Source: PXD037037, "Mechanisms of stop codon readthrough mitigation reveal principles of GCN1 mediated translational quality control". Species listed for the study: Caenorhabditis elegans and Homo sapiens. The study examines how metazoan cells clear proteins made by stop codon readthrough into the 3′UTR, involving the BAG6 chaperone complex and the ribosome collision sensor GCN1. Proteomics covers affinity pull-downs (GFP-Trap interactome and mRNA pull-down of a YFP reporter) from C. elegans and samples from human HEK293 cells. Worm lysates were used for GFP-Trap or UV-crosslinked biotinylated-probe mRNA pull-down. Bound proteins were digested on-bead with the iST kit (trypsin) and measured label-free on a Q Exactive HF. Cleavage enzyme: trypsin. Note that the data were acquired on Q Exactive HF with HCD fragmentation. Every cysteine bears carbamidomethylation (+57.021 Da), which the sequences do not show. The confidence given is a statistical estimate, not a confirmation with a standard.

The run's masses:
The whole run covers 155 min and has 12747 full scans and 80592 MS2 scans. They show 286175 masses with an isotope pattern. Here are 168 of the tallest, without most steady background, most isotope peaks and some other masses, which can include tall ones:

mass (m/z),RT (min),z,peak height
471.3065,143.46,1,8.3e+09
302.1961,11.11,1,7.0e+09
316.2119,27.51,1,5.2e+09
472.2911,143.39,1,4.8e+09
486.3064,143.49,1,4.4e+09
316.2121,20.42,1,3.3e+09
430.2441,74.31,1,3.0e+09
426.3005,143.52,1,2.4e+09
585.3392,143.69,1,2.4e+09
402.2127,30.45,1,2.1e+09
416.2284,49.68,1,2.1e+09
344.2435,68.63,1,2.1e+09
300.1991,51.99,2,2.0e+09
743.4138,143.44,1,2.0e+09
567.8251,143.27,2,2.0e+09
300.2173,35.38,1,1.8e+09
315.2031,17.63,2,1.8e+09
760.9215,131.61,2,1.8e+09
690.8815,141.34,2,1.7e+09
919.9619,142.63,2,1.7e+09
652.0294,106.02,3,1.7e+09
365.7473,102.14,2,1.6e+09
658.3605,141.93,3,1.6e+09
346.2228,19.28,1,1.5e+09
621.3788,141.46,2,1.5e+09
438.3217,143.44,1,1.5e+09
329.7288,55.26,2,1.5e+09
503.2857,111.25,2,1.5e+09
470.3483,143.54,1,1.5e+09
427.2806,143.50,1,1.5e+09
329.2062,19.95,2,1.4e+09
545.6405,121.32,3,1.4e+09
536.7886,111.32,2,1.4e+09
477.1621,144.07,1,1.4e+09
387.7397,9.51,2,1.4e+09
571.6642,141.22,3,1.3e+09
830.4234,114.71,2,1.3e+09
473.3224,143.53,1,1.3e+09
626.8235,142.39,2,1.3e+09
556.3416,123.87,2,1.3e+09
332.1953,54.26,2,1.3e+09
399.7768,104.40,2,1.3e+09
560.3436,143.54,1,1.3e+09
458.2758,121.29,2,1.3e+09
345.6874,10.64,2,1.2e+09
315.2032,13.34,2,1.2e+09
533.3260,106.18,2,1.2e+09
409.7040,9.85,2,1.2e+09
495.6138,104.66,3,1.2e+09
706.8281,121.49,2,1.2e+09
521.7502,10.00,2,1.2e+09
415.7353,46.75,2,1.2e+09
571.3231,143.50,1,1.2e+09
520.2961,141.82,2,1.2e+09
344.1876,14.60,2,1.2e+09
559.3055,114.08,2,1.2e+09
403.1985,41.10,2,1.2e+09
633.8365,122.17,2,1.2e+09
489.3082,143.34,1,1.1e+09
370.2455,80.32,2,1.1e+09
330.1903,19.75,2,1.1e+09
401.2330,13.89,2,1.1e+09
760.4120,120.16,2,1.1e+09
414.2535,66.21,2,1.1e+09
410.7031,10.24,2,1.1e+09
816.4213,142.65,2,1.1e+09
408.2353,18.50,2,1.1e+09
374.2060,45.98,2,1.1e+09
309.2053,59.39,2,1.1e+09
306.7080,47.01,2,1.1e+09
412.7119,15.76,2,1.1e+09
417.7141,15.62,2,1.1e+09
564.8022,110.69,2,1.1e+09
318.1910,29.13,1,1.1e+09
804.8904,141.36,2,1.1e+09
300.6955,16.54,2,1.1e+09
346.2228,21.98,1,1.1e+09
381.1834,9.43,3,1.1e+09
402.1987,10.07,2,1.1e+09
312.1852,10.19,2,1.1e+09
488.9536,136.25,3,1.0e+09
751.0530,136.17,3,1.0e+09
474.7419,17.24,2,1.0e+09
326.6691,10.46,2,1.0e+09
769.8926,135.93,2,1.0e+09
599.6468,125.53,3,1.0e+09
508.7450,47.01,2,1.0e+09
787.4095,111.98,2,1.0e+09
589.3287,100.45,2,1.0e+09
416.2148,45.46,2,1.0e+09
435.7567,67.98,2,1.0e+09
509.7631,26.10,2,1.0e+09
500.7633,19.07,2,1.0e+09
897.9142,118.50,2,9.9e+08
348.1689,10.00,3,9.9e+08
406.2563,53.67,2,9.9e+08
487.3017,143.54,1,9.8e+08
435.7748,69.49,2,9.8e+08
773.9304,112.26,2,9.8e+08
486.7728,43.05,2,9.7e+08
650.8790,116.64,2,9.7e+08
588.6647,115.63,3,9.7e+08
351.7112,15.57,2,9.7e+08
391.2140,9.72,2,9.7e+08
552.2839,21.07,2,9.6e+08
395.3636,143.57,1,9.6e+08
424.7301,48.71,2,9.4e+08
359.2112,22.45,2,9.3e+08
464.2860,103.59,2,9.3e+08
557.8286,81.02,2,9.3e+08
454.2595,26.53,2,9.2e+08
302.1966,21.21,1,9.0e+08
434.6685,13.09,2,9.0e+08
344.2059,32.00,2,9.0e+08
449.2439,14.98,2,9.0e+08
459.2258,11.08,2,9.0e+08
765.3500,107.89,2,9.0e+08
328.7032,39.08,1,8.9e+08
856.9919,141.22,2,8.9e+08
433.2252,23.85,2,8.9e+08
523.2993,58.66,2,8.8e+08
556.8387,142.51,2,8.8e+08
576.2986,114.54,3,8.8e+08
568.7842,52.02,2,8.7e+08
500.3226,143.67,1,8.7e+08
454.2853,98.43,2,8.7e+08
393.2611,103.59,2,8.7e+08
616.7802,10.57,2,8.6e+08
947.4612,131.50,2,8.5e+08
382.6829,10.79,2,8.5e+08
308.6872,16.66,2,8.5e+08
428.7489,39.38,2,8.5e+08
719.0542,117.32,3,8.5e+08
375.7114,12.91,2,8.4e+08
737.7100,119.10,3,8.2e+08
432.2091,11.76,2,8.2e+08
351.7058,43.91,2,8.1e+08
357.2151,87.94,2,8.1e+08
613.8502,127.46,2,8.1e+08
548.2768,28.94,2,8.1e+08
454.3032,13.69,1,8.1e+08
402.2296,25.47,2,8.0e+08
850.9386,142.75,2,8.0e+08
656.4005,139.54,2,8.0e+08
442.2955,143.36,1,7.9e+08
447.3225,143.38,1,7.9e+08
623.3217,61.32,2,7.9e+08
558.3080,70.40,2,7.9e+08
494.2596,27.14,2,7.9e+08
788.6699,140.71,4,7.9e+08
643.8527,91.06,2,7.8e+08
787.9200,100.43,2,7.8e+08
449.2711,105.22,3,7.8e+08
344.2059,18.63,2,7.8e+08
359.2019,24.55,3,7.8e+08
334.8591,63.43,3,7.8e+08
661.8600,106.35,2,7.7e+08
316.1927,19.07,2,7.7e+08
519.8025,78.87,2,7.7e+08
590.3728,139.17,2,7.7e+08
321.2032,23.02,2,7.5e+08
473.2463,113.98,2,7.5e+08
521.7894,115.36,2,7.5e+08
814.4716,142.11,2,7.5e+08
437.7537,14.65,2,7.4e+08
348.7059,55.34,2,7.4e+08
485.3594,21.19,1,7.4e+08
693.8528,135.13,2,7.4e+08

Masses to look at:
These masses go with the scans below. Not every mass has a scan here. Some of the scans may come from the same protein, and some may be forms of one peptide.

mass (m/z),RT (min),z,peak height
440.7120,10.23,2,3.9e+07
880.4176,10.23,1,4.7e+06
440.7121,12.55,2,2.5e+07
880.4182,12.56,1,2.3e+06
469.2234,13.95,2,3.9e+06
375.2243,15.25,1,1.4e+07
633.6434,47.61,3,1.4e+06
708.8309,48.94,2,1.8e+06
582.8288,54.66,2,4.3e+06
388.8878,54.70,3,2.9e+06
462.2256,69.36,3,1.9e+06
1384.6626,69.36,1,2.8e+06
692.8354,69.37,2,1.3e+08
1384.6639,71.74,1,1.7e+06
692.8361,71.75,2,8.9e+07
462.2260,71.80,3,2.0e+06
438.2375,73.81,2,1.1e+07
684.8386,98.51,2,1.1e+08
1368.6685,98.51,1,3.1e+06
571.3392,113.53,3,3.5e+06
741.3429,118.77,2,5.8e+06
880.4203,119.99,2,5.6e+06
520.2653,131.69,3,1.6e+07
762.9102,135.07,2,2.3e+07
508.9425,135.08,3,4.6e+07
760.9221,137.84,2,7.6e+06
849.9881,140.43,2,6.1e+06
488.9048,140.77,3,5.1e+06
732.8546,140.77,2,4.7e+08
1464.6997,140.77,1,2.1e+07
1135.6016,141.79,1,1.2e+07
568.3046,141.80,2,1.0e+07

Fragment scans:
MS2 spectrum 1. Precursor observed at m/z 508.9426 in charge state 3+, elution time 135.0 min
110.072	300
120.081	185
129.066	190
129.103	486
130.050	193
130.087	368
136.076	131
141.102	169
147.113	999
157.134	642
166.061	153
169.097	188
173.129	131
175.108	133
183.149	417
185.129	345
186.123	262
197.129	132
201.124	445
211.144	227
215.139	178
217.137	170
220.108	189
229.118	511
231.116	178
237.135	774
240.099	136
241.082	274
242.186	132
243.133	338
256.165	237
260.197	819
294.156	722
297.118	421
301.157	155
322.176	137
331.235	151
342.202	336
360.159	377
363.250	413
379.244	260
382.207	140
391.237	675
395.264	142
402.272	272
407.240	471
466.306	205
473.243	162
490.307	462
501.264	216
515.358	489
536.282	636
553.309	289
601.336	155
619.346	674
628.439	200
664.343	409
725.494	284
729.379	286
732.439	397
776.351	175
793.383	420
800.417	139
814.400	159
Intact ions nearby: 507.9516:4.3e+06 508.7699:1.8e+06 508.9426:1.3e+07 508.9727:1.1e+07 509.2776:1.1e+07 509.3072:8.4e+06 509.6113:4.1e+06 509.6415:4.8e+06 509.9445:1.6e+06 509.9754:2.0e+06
Putative peptide: VHGLEQEIEVMLK - almost certain, 99%
Identified fragments:
110.07: immonium H
129.10: y1-H2O
130.09: y1-NH3
147.11: y1
201.12: EV-CO internal
215.14: LE-CO internal
229.12: EV internal
231.12: VM internal
237.14: b2
242.19: y2-H2O
243.13: LE internal
260.20: y2
294.16: b3
342.20: IEV internal
360.16: EVM internal
379.24: a4
391.24: y3
407.24: b4
473.24: IEVM internal
490.31: y4
536.28: b5
601.34: y5-H2O
619.35: y5
664.34: b6
732.44: y6
776.35: b7-NH3
793.38: b7

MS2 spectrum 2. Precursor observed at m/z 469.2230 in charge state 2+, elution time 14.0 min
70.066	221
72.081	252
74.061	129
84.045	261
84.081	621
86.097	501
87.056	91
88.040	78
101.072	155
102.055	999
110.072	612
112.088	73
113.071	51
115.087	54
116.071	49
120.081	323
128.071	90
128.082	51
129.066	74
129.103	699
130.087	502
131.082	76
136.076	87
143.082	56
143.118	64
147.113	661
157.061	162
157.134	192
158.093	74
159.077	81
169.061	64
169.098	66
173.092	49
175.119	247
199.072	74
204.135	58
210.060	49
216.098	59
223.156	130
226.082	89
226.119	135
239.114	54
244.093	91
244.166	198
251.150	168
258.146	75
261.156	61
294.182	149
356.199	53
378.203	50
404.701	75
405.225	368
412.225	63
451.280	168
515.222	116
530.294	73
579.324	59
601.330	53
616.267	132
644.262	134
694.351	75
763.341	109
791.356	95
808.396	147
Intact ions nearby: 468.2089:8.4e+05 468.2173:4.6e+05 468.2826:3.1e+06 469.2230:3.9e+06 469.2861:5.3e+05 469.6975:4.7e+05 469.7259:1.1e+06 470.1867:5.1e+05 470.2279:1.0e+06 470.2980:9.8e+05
Putative peptide: ENKDEFR - more likely than not, 70%; else none of these - less likely, 30%
Identified fragments:
84.05: immonium E-H2O
84.08: immonium K-NH3
87.06: immonium N
88.04: immonium D
102.06: a1
112.09: immonium R-NH3
120.08: immonium F
158.09: y1-NH3
175.12: y1
216.10: a2
226.08: b2-H2O
244.09: b2
404.70: y6++
616.27: b5
694.35: y5
808.40: y6

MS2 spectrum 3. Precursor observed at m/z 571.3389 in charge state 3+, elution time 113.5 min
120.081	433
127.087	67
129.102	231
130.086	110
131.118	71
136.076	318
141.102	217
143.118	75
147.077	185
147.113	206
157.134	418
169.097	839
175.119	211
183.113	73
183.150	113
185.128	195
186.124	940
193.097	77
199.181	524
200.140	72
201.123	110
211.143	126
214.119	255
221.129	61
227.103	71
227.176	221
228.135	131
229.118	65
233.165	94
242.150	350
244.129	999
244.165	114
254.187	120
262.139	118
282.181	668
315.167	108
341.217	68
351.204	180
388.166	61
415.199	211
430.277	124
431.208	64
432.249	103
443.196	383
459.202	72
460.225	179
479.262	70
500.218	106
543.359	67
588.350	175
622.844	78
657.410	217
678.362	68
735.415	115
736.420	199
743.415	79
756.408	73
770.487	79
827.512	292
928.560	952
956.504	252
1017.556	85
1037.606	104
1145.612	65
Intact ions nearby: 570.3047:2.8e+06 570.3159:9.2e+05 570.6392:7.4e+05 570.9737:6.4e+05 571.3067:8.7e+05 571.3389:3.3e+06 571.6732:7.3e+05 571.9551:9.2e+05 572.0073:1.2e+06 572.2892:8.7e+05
Putative peptide: LLLQVQDASKAIAVDK - highly likely, 90%
Identified fragments:
129.10: y1-H2O
130.09: y1-NH3
147.11: y1
199.18: a2
227.18: b2
244.13: y2-H2O
262.14: y2
432.25: y4
622.84: y12++
678.36: y13-NH3++
743.42: y14++
1017.56: y10
1145.61: y11

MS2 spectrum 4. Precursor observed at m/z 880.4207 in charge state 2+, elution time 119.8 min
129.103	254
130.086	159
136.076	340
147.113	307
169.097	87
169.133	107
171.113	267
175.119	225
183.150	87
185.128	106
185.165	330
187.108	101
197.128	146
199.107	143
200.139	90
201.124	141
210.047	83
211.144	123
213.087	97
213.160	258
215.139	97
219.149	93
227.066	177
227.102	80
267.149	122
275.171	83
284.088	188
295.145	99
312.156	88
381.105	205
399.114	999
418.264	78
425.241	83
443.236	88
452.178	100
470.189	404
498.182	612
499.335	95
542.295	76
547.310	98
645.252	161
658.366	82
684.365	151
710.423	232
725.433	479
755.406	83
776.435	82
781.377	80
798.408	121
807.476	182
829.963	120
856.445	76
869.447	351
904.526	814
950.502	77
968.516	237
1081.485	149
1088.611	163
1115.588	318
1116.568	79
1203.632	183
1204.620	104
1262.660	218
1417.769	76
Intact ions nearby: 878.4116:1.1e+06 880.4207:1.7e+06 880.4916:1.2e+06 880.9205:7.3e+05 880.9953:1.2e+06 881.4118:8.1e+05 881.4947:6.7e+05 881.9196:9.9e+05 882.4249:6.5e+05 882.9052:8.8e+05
Putative peptide: EN(-nh3)GDVFFVANHEGTIK - more likely than not, 70%; else none of these - less likely, 30%
Identified fragments:
129.10: y1-H2O
130.09: y1-NH3
147.11: y1
227.07: b2
284.09: b3
381.11: b4-H2O
399.11: b4
418.26: y4
470.19: a5
498.18: b5
547.31: y5
645.25: b6
684.37: y6
781.38: y7-NH3
798.41: y7
869.45: y8
950.50: y9-H2O
968.52: y9
1115.59: y10
1262.66: y11

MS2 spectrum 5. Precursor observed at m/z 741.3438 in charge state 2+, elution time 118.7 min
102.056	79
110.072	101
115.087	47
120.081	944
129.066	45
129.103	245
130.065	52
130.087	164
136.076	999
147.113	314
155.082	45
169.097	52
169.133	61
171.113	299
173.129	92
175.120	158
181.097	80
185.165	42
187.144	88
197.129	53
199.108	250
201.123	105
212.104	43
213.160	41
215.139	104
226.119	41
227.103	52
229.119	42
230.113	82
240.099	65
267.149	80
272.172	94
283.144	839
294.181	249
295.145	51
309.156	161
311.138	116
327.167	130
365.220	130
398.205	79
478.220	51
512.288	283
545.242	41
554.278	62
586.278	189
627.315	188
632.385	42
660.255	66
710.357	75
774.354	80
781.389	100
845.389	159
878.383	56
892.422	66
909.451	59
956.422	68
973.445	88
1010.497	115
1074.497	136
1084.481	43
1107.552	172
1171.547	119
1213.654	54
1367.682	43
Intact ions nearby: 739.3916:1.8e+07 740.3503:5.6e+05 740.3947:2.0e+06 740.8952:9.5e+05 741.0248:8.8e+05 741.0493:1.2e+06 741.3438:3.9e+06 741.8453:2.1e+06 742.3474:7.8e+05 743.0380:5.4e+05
Putative peptide: YFPTQAM(ox)N(deam)FAFK - almost certain, 99%
Identified fragments:
120.08: immonium F
129.10: y1-H2O
130.09: y1-NH3
136.08: immonium Y
147.11: y1
171.11: PT-CO internal
181.10: PT-H2O internal
199.11: PT internal
212.10: TQ-H2O internal
230.11: TQ internal
283.14: a2
294.18: y2
309.16: PTQ-H2O internal
311.14: b2
327.17: PTQ internal
365.22: y3
398.21: PTQA internal
512.29: y4
545.24: PTQAM(ox) internal
554.28: y10-CH4SO++
586.28: y10++
627.32: y5
710.36: y6-CH4SO
774.35: y6
781.39: y7-CH4SO
845.39: y7
909.45: y8-CH4SO
956.42: y8-NH3
973.45: y8
1010.50: y9-CH4SO
1074.50: y9
1107.55: y10-CH4SO
1171.55: y10

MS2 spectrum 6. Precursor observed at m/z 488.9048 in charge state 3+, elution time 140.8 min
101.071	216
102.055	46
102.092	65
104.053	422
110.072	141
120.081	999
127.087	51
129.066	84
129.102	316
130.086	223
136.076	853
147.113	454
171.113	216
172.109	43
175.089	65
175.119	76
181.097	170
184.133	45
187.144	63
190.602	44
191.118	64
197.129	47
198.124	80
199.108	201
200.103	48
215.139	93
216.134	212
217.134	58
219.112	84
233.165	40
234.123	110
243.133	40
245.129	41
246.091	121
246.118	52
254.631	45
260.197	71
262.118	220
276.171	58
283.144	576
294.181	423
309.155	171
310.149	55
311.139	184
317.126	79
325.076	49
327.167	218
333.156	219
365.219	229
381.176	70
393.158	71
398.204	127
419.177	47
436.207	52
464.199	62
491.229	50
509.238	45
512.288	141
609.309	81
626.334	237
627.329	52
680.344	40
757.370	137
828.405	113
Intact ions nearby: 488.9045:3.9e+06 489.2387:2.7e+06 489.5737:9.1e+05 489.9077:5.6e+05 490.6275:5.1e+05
Compared with scan 5, this peptide measures about 16.98 Da lighter. Recurring here: that scan's b2, y1, y2, y3 and y4. Shifted by that mass: scan 5's y6 to 757.37, y7 to 828.41.
Putative peptide: YFPTQAMNFAFK - almost certain, 99%
Identified fragments:
101.07: immonium Q
104.05: immonium M
120.08: immonium F
129.10: y1-H2O
130.09: y1-NH3
136.08: immonium Y
147.11: y1
171.11: PT-CO internal
172.11: QA-CO internal
181.10: PT-H2O internal
191.12: FA-CO internal
199.11: PT internal
200.10: QA internal
217.13: FP-CO internal
219.11: FA internal
234.12: NF-CO internal
245.13: FP internal
246.09: MN internal
262.12: NF internal
276.17: y2-H2O
283.14: a2
294.18: y2
309.16: PTQ-H2O internal
311.14: b2
317.13: AMN internal
327.17: PTQ internal
333.16: NFA internal
365.22: y3
393.16: MNF internal
398.20: PTQA internal
464.20: AMNF internal
491.23: b4-H2O
509.24: b4
512.29: y4
609.31: y5-NH3
626.33: y5
757.37: y6
828.41: y7

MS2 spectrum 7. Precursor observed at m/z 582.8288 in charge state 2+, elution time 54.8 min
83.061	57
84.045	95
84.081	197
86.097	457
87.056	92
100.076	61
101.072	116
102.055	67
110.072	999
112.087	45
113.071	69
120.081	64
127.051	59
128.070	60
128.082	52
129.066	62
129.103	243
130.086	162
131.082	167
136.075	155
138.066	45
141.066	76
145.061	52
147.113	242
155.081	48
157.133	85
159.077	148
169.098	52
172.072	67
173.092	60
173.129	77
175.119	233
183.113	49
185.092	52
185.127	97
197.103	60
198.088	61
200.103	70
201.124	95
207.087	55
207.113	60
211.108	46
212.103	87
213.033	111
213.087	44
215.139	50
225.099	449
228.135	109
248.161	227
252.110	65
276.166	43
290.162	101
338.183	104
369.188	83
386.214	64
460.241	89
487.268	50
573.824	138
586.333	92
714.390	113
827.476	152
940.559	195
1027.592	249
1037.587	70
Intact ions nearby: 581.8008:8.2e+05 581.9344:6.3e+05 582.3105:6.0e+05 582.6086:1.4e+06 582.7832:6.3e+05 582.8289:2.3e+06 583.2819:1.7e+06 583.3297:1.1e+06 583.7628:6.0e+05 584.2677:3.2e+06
Putative peptide: HSLLQVTPNR - almost certain, 99%
Identified fragments:
84.05: immonium Q-NH3
86.10: immonium L/I
87.06: immonium N
101.07: immonium Q
110.07: immonium H
112.09: immonium R-NH3
173.13: SL-CO internal
175.12: y1
183.11: SL-H2O internal
197.10: a2
201.12: SL internal
207.09: b2-H2O
212.10: PN internal
225.10: b2
228.14: QV internal
338.18: b3
369.19: y3-NH3
386.21: y3
487.27: y4
573.82: precursor-H2O++
586.33: y5
714.39: y6
827.48: y7
940.56: y8
1027.59: y9

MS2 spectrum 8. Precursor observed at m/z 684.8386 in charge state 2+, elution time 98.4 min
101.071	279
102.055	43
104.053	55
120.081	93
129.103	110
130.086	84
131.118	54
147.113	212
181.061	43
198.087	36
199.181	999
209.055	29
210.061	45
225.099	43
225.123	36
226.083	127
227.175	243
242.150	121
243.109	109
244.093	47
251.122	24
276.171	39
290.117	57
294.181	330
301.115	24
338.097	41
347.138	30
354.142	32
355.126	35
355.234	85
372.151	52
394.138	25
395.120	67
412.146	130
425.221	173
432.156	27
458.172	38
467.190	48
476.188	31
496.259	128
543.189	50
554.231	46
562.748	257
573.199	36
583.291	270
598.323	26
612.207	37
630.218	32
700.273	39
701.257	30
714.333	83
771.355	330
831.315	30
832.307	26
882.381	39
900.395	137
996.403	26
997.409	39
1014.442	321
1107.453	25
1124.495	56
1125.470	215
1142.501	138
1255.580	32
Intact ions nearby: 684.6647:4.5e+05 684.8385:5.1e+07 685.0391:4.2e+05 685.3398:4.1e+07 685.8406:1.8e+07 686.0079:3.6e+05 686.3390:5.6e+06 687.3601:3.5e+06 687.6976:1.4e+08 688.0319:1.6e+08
Putative peptide: IIQNEGMSAMFK - almost certain, 99%
Identified fragments:
101.07: immonium Q
102.06: immonium E
104.05: immonium M
120.08: immonium F
129.10: y1-H2O
130.09: y1-NH3
147.11: y1
199.18: a2
226.08: NE-H2O internal
227.18: b2
242.15: IQ internal
243.11: QN internal
244.09: NE internal
276.17: y2-H2O
290.12: MSA internal
294.18: y2
301.12: NEG internal
347.14: GMSA internal
354.14: QNE-H2O internal
355.23: b3
372.15: QNE internal
425.22: y3
432.16: NEGM internal
496.26: y4
562.75: y10-H2O++
583.29: y5
598.32: b5
714.33: y6
771.36: y7
882.38: y8-H2O
900.40: y8
997.41: y9-NH3
1014.44: y9
1124.50: y10-H2O
1125.47: y10-NH3
1142.50: y10
1255.58: y11

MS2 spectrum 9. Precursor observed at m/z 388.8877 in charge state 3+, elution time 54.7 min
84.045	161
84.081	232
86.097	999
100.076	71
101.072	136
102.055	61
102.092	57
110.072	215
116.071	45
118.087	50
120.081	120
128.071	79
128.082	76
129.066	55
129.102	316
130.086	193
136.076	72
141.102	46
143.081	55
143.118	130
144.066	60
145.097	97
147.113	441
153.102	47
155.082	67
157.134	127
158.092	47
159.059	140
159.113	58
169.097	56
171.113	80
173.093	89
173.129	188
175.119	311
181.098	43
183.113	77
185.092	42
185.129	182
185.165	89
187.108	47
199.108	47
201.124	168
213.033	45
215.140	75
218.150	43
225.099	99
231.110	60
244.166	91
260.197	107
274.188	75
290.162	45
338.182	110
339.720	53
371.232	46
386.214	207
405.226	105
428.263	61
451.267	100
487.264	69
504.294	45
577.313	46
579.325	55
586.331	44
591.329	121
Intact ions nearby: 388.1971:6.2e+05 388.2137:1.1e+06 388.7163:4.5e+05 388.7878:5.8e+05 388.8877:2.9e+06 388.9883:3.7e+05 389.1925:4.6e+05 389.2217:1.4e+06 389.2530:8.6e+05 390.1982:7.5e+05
Same neutral mass as scan 7, at another charge and at about the same time. The peaks in common include that scan's b2, b3, y1, y3, y4 and y5.
Putative peptide: HSLLQVTPNR - almost certain, 99%
Identified fragments:
84.05: immonium Q-NH3
86.10: immonium L/I
101.07: immonium Q
110.07: immonium H
158.09: y1-NH3
175.12: y1
225.10: b2
338.18: b3
386.21: y3
451.27: b4
487.26: y4
579.33: b5
586.33: y5

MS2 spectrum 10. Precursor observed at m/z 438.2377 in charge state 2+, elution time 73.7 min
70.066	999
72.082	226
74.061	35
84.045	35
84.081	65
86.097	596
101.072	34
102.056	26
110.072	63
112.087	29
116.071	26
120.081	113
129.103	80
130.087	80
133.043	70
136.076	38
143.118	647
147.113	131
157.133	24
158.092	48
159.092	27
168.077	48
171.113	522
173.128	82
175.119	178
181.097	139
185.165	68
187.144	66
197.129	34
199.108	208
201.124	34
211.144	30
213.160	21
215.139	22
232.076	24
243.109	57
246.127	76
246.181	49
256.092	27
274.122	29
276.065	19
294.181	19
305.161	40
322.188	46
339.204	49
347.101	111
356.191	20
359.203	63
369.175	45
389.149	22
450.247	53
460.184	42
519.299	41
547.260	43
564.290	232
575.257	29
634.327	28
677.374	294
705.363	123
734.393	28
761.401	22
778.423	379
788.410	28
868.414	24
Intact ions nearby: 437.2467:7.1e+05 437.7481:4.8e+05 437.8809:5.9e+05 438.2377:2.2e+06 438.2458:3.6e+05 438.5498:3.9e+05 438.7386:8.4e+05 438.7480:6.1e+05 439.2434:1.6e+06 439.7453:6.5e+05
Putative peptide: GLADCLVK - highly likely, 95%
Identified fragments:
72.08: immonium V
84.08: immonium K-NH3
86.10: immonium L/I
129.10: y1-H2O
130.09: y1-NH3
133.04: immonium C(cam)
143.12: a2
147.11: y1
171.11: b2
246.18: y2
347.10: ADC internal
389.15: DCL internal
460.18: LADC internal
519.30: y4
634.33: y5
705.36: y6

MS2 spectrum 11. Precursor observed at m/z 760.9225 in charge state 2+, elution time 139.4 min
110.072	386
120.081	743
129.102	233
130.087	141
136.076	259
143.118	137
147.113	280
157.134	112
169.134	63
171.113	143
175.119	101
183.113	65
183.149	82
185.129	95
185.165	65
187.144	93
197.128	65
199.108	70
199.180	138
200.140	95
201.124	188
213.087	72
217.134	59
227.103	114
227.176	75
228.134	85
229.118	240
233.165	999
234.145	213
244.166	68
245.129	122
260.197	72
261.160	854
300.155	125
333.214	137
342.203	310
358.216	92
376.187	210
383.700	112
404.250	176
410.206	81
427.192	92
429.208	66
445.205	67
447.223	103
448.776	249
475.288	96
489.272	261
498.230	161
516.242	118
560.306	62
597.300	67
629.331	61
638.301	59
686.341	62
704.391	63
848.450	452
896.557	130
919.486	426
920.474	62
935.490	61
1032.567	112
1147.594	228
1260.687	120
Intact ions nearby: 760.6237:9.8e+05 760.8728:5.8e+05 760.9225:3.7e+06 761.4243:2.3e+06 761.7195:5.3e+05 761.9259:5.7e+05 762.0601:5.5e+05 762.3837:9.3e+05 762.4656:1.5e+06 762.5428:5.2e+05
Putative peptide: FLIDLASGGTAAAVSK - almost certain, 99%
Identified fragments:
120.08: immonium F
129.10: y1-H2O
130.09: y1-NH3
143.12: AV-CO internal
147.11: y1
157.13: LA-CO internal
171.11: AV internal
185.13: LA internal
199.18: LI-CO internal
201.12: ID-CO internal
227.18: LI internal
229.12: ID internal
233.17: a2
234.15: y2
261.16: b2
300.16: DLA internal
333.21: y3
342.20: LID internal
404.25: y4
475.29: y5
489.27: b4
704.39: y8
848.45: y10
919.49: y11
1032.57: y12
1147.59: y13
1260.69: y14

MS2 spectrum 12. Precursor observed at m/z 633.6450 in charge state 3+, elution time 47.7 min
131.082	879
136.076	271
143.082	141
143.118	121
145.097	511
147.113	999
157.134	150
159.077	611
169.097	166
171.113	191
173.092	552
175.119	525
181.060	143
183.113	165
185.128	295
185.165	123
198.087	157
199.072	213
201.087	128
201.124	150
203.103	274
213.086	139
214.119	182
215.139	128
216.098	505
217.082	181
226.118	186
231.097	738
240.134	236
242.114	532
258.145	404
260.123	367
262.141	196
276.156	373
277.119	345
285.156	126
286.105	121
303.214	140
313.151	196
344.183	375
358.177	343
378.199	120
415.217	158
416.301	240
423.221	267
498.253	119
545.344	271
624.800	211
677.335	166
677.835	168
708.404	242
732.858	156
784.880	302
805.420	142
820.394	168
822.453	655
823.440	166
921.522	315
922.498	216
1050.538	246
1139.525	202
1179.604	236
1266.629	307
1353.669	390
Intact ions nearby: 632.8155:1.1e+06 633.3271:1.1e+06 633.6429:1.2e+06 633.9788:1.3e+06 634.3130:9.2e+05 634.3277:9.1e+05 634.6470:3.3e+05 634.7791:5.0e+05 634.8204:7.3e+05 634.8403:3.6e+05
Putative peptide: SATASQSSEEVNYEIRK - almost certain, 99%
Identified fragments:
131.08: a2
136.08: immonium Y
145.10: AT-CO internal
147.11: y1
159.08: b2
173.09: AT internal
198.09: SQ-H2O internal
199.07: SE-H2O internal
214.12: VN internal
216.10: SQ internal
217.08: SE internal
242.11: b3-H2O
260.12: b3
303.21: y2
313.15: b4-H2O
416.30: y3
545.34: y4
677.34: y11++
677.84: y11++ isotope
708.40: y5
732.86: y12-NH3++
784.88: y13++
805.42: y6-NH3
820.39: y14++
822.45: y6
921.52: y7
1050.54: y8
1179.60: y9
1266.63: y10
1353.67: y11

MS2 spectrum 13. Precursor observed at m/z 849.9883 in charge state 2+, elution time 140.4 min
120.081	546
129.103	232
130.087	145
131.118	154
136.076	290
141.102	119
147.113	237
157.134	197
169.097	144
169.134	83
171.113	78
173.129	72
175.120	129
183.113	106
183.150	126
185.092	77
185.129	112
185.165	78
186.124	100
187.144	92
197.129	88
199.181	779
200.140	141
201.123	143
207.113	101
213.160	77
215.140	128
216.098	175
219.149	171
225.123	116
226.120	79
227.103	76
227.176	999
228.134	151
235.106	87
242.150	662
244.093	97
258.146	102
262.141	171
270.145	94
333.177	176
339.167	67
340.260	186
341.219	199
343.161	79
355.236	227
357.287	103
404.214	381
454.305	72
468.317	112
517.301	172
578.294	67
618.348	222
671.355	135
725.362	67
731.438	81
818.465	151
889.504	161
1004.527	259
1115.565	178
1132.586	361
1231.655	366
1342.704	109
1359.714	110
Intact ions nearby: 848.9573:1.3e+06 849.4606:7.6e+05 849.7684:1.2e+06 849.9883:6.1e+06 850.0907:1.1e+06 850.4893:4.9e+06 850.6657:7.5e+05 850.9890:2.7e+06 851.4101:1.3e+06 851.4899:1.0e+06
Putative peptide: LLLQVQDASLTIAADK - almost certain, 99%
Identified fragments:
129.10: y1-H2O
130.09: y1-NH3
147.11: y1
157.13: IA-CO internal
173.13: SL-CO internal
183.11: SL-H2O internal
185.13: IA internal
187.14: LT-CO internal
197.13: LT-H2O internal
199.18: a2
200.14: QV-CO internal
201.12: SL internal
215.14: LT internal
216.10: QD-CO internal
227.18: b2
228.13: QV internal
242.15: LQ internal
244.09: QD internal
262.14: y2
333.18: y3
340.26: b3
341.22: LQV internal
343.16: VQD internal
355.24: LLQ internal
404.21: y4
454.31: LLQV internal
468.32: b4
517.30: y5
618.35: y6
671.36: y13-H2O++
731.44: y7
818.47: y8
889.50: y9
1004.53: y10
1115.57: y11-NH3
1132.59: y11
1231.66: y12
1359.71: y13

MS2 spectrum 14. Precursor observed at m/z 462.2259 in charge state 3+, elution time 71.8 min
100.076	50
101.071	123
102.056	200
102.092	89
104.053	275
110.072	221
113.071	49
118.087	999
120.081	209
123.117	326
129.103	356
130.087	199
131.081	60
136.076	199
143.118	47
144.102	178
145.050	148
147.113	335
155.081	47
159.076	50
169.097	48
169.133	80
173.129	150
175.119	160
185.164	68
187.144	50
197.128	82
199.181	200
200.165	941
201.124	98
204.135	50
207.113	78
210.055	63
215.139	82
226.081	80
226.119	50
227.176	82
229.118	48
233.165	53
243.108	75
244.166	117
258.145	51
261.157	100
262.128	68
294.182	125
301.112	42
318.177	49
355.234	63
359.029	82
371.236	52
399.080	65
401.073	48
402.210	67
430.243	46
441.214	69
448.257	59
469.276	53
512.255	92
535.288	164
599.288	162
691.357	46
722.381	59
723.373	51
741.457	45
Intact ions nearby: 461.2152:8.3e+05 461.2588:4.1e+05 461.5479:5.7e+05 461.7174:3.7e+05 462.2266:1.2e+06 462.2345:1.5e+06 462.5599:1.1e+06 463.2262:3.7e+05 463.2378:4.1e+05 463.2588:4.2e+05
Relative to scan 8, this peptide measures about 15.99 Da heavier. The peaks in common include scan 8's b2, b3, y1 and y2. Moved by the same mass: scan 8's y3 to 441.21, y4 to 512.26, y5 to 599.29.
Putative peptide: IIQNEGMSAM(ox)FK - almost certain, 99%
Identified fragments:
101.07: immonium Q
102.06: immonium E
104.05: immonium M
120.08: immonium F
129.10: y1-H2O
130.09: y1-NH3
147.11: y1
199.18: a2
227.18: b2
294.18: y2
301.11: NEG internal
355.23: b3
441.21: y3
448.26: y4-CH4SO
469.28: b4
512.26: y4
535.29: y5-CH4SO
599.29: y5

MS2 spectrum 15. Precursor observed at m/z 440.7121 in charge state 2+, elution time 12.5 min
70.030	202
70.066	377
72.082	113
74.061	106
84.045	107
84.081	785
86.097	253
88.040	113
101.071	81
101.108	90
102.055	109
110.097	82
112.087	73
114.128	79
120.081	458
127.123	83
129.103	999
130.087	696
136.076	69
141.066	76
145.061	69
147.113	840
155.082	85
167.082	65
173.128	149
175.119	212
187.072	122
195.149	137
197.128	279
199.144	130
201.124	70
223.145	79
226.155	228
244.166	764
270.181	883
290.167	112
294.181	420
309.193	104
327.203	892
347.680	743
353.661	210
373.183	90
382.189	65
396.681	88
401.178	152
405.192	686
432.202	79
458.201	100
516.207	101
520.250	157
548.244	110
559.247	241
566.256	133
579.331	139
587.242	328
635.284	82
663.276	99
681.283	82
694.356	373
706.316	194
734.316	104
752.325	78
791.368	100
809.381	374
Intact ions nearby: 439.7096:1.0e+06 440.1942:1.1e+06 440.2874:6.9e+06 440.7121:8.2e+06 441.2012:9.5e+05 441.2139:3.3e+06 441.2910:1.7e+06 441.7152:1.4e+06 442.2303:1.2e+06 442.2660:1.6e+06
Putative peptide: AN(deam)DREFK - almost certain, 99%
Identified fragments:
84.05: immonium E-H2O
84.08: immonium K-NH3
88.04: immonium D
101.11: immonium K
102.06: immonium E
112.09: immonium R-NH3
120.08: immonium F
129.10: y1-H2O
130.09: y1-NH3
147.11: y1
187.07: b2
290.17: y4++
294.18: y2
347.68: y5++
396.68: y6-NH3++
401.18: DRE internal
405.19: y6++
432.20: precursor-NH3++
458.20: b4
516.21: N(deam)DRE internal
548.24: DREF internal
559.25: a5
579.33: y4
587.24: b5
694.36: y5
706.32: a6
734.32: b6
791.37: y6-H2O
809.38: y6

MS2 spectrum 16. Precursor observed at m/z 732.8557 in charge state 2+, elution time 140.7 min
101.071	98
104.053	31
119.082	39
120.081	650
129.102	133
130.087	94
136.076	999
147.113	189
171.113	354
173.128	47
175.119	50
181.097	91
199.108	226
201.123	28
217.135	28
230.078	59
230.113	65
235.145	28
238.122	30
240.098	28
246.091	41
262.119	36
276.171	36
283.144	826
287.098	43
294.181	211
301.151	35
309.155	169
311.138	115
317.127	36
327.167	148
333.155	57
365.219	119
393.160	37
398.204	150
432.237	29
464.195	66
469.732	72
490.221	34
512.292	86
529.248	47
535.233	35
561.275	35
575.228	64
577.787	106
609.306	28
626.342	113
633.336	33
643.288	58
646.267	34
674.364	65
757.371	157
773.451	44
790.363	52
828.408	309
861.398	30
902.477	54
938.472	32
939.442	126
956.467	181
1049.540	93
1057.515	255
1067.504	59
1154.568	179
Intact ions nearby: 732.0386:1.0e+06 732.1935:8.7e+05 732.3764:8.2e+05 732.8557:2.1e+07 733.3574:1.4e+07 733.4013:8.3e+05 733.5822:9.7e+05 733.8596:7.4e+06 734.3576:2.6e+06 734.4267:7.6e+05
Same neutral mass as scan 6, in a different charge state and at about the same time. Recurring here: scan 6's b2, y1, y2, y3, y4, y6 and y7.
Putative peptide: YFPTQAMNFAFK - almost certain, 99%
Identified fragments:
101.07: immonium Q
104.05: immonium M
120.08: immonium F
129.10: y1-H2O
130.09: y1-NH3
136.08: immonium Y
147.11: y1
171.11: PT-CO internal
181.10: PT-H2O internal
199.11: PT internal
230.11: TQ internal
246.09: MN internal
262.12: NF internal
276.17: y2-H2O
283.14: a2
294.18: y2
301.15: TQA internal
309.16: PTQ-H2O internal
311.14: b2
317.13: AMN internal
327.17: PTQ internal
333.16: NFA internal
365.22: y3
393.16: MNF internal
398.20: PTQA internal
464.20: AMNF internal
512.29: y4
529.25: PTQAM internal
577.79: y10++
609.31: y5-NH3
643.29: PTQAMN internal
757.37: y6
828.41: y7
939.44: y8-NH3
956.47: y8
1057.52: y9
1154.57: y10

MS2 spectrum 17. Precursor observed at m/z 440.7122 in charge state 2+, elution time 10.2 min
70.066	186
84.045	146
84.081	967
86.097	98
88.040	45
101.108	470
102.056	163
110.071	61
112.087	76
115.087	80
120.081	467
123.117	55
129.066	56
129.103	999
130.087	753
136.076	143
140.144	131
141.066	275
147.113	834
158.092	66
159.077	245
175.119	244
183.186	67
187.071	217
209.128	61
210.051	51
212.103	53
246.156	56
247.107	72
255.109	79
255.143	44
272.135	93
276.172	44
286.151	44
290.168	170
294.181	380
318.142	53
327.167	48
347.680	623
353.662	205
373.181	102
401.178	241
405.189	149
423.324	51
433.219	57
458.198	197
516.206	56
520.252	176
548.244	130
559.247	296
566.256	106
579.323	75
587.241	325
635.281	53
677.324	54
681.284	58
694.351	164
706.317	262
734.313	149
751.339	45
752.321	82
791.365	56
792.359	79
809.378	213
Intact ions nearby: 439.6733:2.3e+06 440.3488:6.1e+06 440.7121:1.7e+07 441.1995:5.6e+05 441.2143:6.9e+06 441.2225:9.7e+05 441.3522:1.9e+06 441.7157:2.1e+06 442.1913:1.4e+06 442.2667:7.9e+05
The same precursor as scan 15, but 2 min earlier. Recurring here: that scan's y1, y2, y4, y4++, y5, y5++, y6 and y6++.
Putative peptide: AN(deam)DREFK - almost certain, 99%
Identified fragments:
84.05: immonium E-H2O
84.08: immonium K-NH3
88.04: immonium D
101.11: immonium K
102.06: immonium E
112.09: immonium R-NH3
120.08: immonium F
129.10: y1-H2O
130.09: y1-NH3
147.11: y1
159.08: a2
187.07: b2
272.14: DR internal
276.17: y2-H2O
286.15: RE internal
290.17: y4++
294.18: y2
347.68: y5++
401.18: DRE internal
405.19: y6++
433.22: REF internal
458.20: b4
516.21: N(deam)DRE internal
548.24: DREF internal
559.25: a5
579.32: y4
587.24: b5
677.32: y5-NH3
694.35: y5
706.32: a6
734.31: b6
791.37: y6-H2O
792.36: y6-NH3
809.38: y6

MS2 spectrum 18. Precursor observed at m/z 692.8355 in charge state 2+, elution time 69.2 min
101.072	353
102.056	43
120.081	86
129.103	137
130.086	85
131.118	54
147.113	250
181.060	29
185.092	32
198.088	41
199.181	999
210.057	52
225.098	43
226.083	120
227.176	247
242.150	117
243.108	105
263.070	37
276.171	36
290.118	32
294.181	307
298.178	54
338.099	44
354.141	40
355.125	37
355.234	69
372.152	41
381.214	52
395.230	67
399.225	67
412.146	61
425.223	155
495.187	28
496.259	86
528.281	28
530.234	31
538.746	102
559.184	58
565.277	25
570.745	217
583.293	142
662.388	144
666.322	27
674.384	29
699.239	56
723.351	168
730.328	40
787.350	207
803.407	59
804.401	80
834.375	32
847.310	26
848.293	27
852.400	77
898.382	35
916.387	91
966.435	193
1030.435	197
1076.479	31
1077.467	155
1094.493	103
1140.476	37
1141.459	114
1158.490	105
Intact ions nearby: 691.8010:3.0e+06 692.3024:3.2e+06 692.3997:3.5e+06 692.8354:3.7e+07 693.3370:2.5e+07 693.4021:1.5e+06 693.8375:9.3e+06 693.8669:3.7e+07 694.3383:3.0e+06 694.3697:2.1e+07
The same neutral mass as scan 14, in a different charge state, but 3 min earlier. A modification may sit on another residue here, which would move the fragments between the two sites. Recurring here: that scan's b2, b3, y1 and y2.
Putative peptide: IIQNEGM(ox)SAMFK - almost certain, 99%
Identified fragments:
101.07: immonium Q
102.06: immonium E
120.08: immonium F
129.10: y1-H2O
130.09: y1-NH3
147.11: y1
199.18: a2
227.18: b2
242.15: IQ internal
243.11: QN internal
276.17: y2-H2O
290.12: SAM internal
294.18: y2
354.14: QNE-H2O internal
355.23: b3
372.15: QNE internal
425.22: y3
496.26: y4
565.28: y5-H2O
570.75: y10-H2O++
583.29: y5
723.35: y7-CH4SO
730.33: y6
787.35: y7
898.38: y8-H2O
916.39: y8
966.44: y9-CH4SO
1030.44: y9
1094.49: y10-CH4SO
1140.48: y10-H2O
1141.46: y10-NH3
1158.49: y10

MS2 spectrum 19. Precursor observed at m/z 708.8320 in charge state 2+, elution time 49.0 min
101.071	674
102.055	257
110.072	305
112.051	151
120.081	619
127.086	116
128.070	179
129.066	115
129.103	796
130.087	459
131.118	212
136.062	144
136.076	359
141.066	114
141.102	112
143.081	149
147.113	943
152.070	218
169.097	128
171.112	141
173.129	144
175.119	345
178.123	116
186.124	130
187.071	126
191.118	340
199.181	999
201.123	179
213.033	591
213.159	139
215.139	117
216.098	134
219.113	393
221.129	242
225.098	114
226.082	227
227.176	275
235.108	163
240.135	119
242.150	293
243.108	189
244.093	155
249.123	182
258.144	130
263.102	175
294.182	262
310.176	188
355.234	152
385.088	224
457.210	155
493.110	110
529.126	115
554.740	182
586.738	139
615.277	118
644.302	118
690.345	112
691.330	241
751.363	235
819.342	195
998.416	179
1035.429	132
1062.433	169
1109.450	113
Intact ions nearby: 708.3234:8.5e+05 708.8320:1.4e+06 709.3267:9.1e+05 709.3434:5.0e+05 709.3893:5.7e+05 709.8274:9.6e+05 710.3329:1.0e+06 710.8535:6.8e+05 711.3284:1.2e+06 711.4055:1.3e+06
Against scan 18, the neutral mass is about 31.99 Da heavier. Recurring here: that scan's b2, b3, y1 and y2. Shifted by that mass: scan 18's y3 to 457.21, y5 to 615.28, y7 to 819.34, y9 to 1062.43.
Putative peptide: IIQNEGM(ox)SAM(diox)FK - highly likely, 90%
Identified fragments:
101.07: immonium Q
102.06: immonium E
120.08: immonium F
129.10: y1-H2O
130.09: y1-NH3
147.11: y1
199.18: a2
227.18: b2
294.18: y2
355.23: b3
457.21: y3
586.74: y10-H2O++
615.28: y5
819.34: y7
1062.43: y9

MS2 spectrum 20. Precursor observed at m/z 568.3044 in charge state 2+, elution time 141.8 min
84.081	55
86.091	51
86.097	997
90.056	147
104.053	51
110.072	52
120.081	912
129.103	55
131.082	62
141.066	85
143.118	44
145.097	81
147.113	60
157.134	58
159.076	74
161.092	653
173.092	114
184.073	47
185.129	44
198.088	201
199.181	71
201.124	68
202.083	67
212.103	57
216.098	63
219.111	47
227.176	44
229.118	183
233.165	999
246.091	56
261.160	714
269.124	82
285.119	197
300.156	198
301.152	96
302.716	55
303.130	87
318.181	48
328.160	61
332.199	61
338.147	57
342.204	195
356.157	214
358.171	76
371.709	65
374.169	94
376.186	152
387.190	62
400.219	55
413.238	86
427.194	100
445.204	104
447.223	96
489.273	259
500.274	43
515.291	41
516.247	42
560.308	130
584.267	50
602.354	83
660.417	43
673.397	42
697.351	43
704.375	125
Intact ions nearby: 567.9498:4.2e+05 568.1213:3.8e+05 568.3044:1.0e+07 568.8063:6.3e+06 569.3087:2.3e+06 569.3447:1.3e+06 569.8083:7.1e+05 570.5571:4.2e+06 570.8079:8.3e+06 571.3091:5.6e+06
Against scan 11, the neutral mass is about 385.24 Da lighter. Shared peaks include that scan's b2 and b4. Shifted by that mass: scan 11's y5 to 90.06 (y1 here).
Putative peptide: FLIDLASGGTAA - almost certain, 99%
Identified fragments:
86.10: immonium L/I
90.06: y1
120.08: immonium F
131.08: AS-CO internal
141.07: AS-H2O internal
145.10: TA-CO internal
157.13: LA-CO internal
159.08: AS internal
161.09: y2
173.09: TA internal
184.07: SGG-H2O internal
185.13: LA internal
198.09: ASG-H2O internal
199.18: LI-CO internal
201.12: ID-CO internal
202.08: SGG internal
216.10: ASG internal
227.18: LI internal
229.12: ID internal
233.17: a2
261.16: b2
300.16: DLA internal
301.15: y4-H2O
303.13: SGGT internal
342.20: LID internal
358.17: y5-H2O
376.19: y5
387.19: DLAS internal
413.24: IDLA internal
445.20: y6-H2O
489.27: b4
516.25: y7-H2O
602.35: b5
673.40: b6

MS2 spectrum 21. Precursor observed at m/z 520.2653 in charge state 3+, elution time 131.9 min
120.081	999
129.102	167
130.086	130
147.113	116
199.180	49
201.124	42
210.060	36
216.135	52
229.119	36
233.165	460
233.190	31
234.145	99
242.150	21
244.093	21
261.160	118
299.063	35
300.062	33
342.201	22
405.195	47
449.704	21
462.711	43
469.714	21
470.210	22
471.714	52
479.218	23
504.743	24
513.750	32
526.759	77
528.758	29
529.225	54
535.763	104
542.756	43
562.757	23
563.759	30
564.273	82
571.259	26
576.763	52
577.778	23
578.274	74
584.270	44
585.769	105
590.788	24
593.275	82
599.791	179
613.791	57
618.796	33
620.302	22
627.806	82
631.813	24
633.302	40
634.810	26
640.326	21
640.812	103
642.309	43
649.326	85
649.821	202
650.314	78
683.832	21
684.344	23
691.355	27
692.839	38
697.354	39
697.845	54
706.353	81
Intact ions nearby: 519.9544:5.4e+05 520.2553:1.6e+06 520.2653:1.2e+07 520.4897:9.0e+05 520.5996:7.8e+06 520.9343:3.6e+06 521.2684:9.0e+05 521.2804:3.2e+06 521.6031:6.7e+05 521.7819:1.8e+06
Putative peptide: unassigned

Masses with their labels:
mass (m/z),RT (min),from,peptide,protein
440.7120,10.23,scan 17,AN(deam)DREFK,ant-1.1
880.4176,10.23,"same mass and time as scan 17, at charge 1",AN(deam)DREFK,ant-1.1
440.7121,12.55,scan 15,AN(deam)DREFK,ant-1.1
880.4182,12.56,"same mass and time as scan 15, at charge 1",AN(deam)DREFK,ant-1.1
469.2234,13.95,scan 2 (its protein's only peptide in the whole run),ENKDEFR (uncertain),"CHK kinase-like domain-containing protein (Q9XUP6), if the peptide is right (rests on one peptide)"
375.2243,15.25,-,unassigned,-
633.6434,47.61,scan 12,SATASQSSEEVNYEIRK,C34C12.8
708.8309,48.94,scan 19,IIQNEGM(ox)SAM(diox)FK,ant-1.1
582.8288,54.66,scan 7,HSLLQVTPNR,vpr-1
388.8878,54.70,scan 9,HSLLQVTPNR,vpr-1
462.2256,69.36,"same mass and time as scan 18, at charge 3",IIQNEGM(ox)SAMFK,ant-1.1
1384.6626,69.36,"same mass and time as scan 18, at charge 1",IIQNEGM(ox)SAMFK,ant-1.1
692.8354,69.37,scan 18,IIQNEGM(ox)SAMFK,ant-1.1
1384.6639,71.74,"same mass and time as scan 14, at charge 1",IIQNEGMSAM(ox)FK,ant-1.1
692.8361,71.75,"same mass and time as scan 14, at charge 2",IIQNEGMSAM(ox)FK,ant-1.1
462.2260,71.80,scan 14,IIQNEGMSAM(ox)FK,ant-1.1
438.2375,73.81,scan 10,GLADCLVK,a variant or close relative of ant-1.1
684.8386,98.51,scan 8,IIQNEGMSAMFK,ant-1.1
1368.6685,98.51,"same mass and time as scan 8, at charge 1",IIQNEGMSAMFK,ant-1.1
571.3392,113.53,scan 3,LLLQVQDASKAIAVDK,ant-1.1
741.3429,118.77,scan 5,YFPTQAM(ox)N(deam)FAFK,ant-1.1
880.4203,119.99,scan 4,EN(-nh3)GDVFFVANHEGTIK (uncertain),"eif-3.K, if the peptide is right"
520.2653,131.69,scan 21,unassigned,-
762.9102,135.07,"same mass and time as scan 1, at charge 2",VHGLEQEIEVMLK,vpr-1
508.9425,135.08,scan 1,VHGLEQEIEVMLK,vpr-1
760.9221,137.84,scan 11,FLIDLASGGTAAAVSK,ant-1.1
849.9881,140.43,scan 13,LLLQVQDASLTIAADK,a variant or close relative of ant-1.1
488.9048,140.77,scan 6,YFPTQAMNFAFK,ant-1.1
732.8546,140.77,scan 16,YFPTQAMNFAFK,ant-1.1
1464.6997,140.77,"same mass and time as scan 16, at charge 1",YFPTQAMNFAFK,ant-1.1
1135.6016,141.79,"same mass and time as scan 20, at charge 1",FLIDLASGGTAA,ant-1.1
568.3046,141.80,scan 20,FLIDLASGGTAA,ant-1.1

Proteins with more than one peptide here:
- Scans 1, 7 and 9: 2 peptides of Major sperm protein (vpr-1, O44782). These scans cover residues 5-14 and 191-203 of its 245 residues.
- Scans 3, 5, 6, 8, 10, 11, 13, 14, 15, 16, 17, 18, 19 and 20: 8 peptides of ADP/ATP translocase (ant-1.1, O45865) or of its close relatives.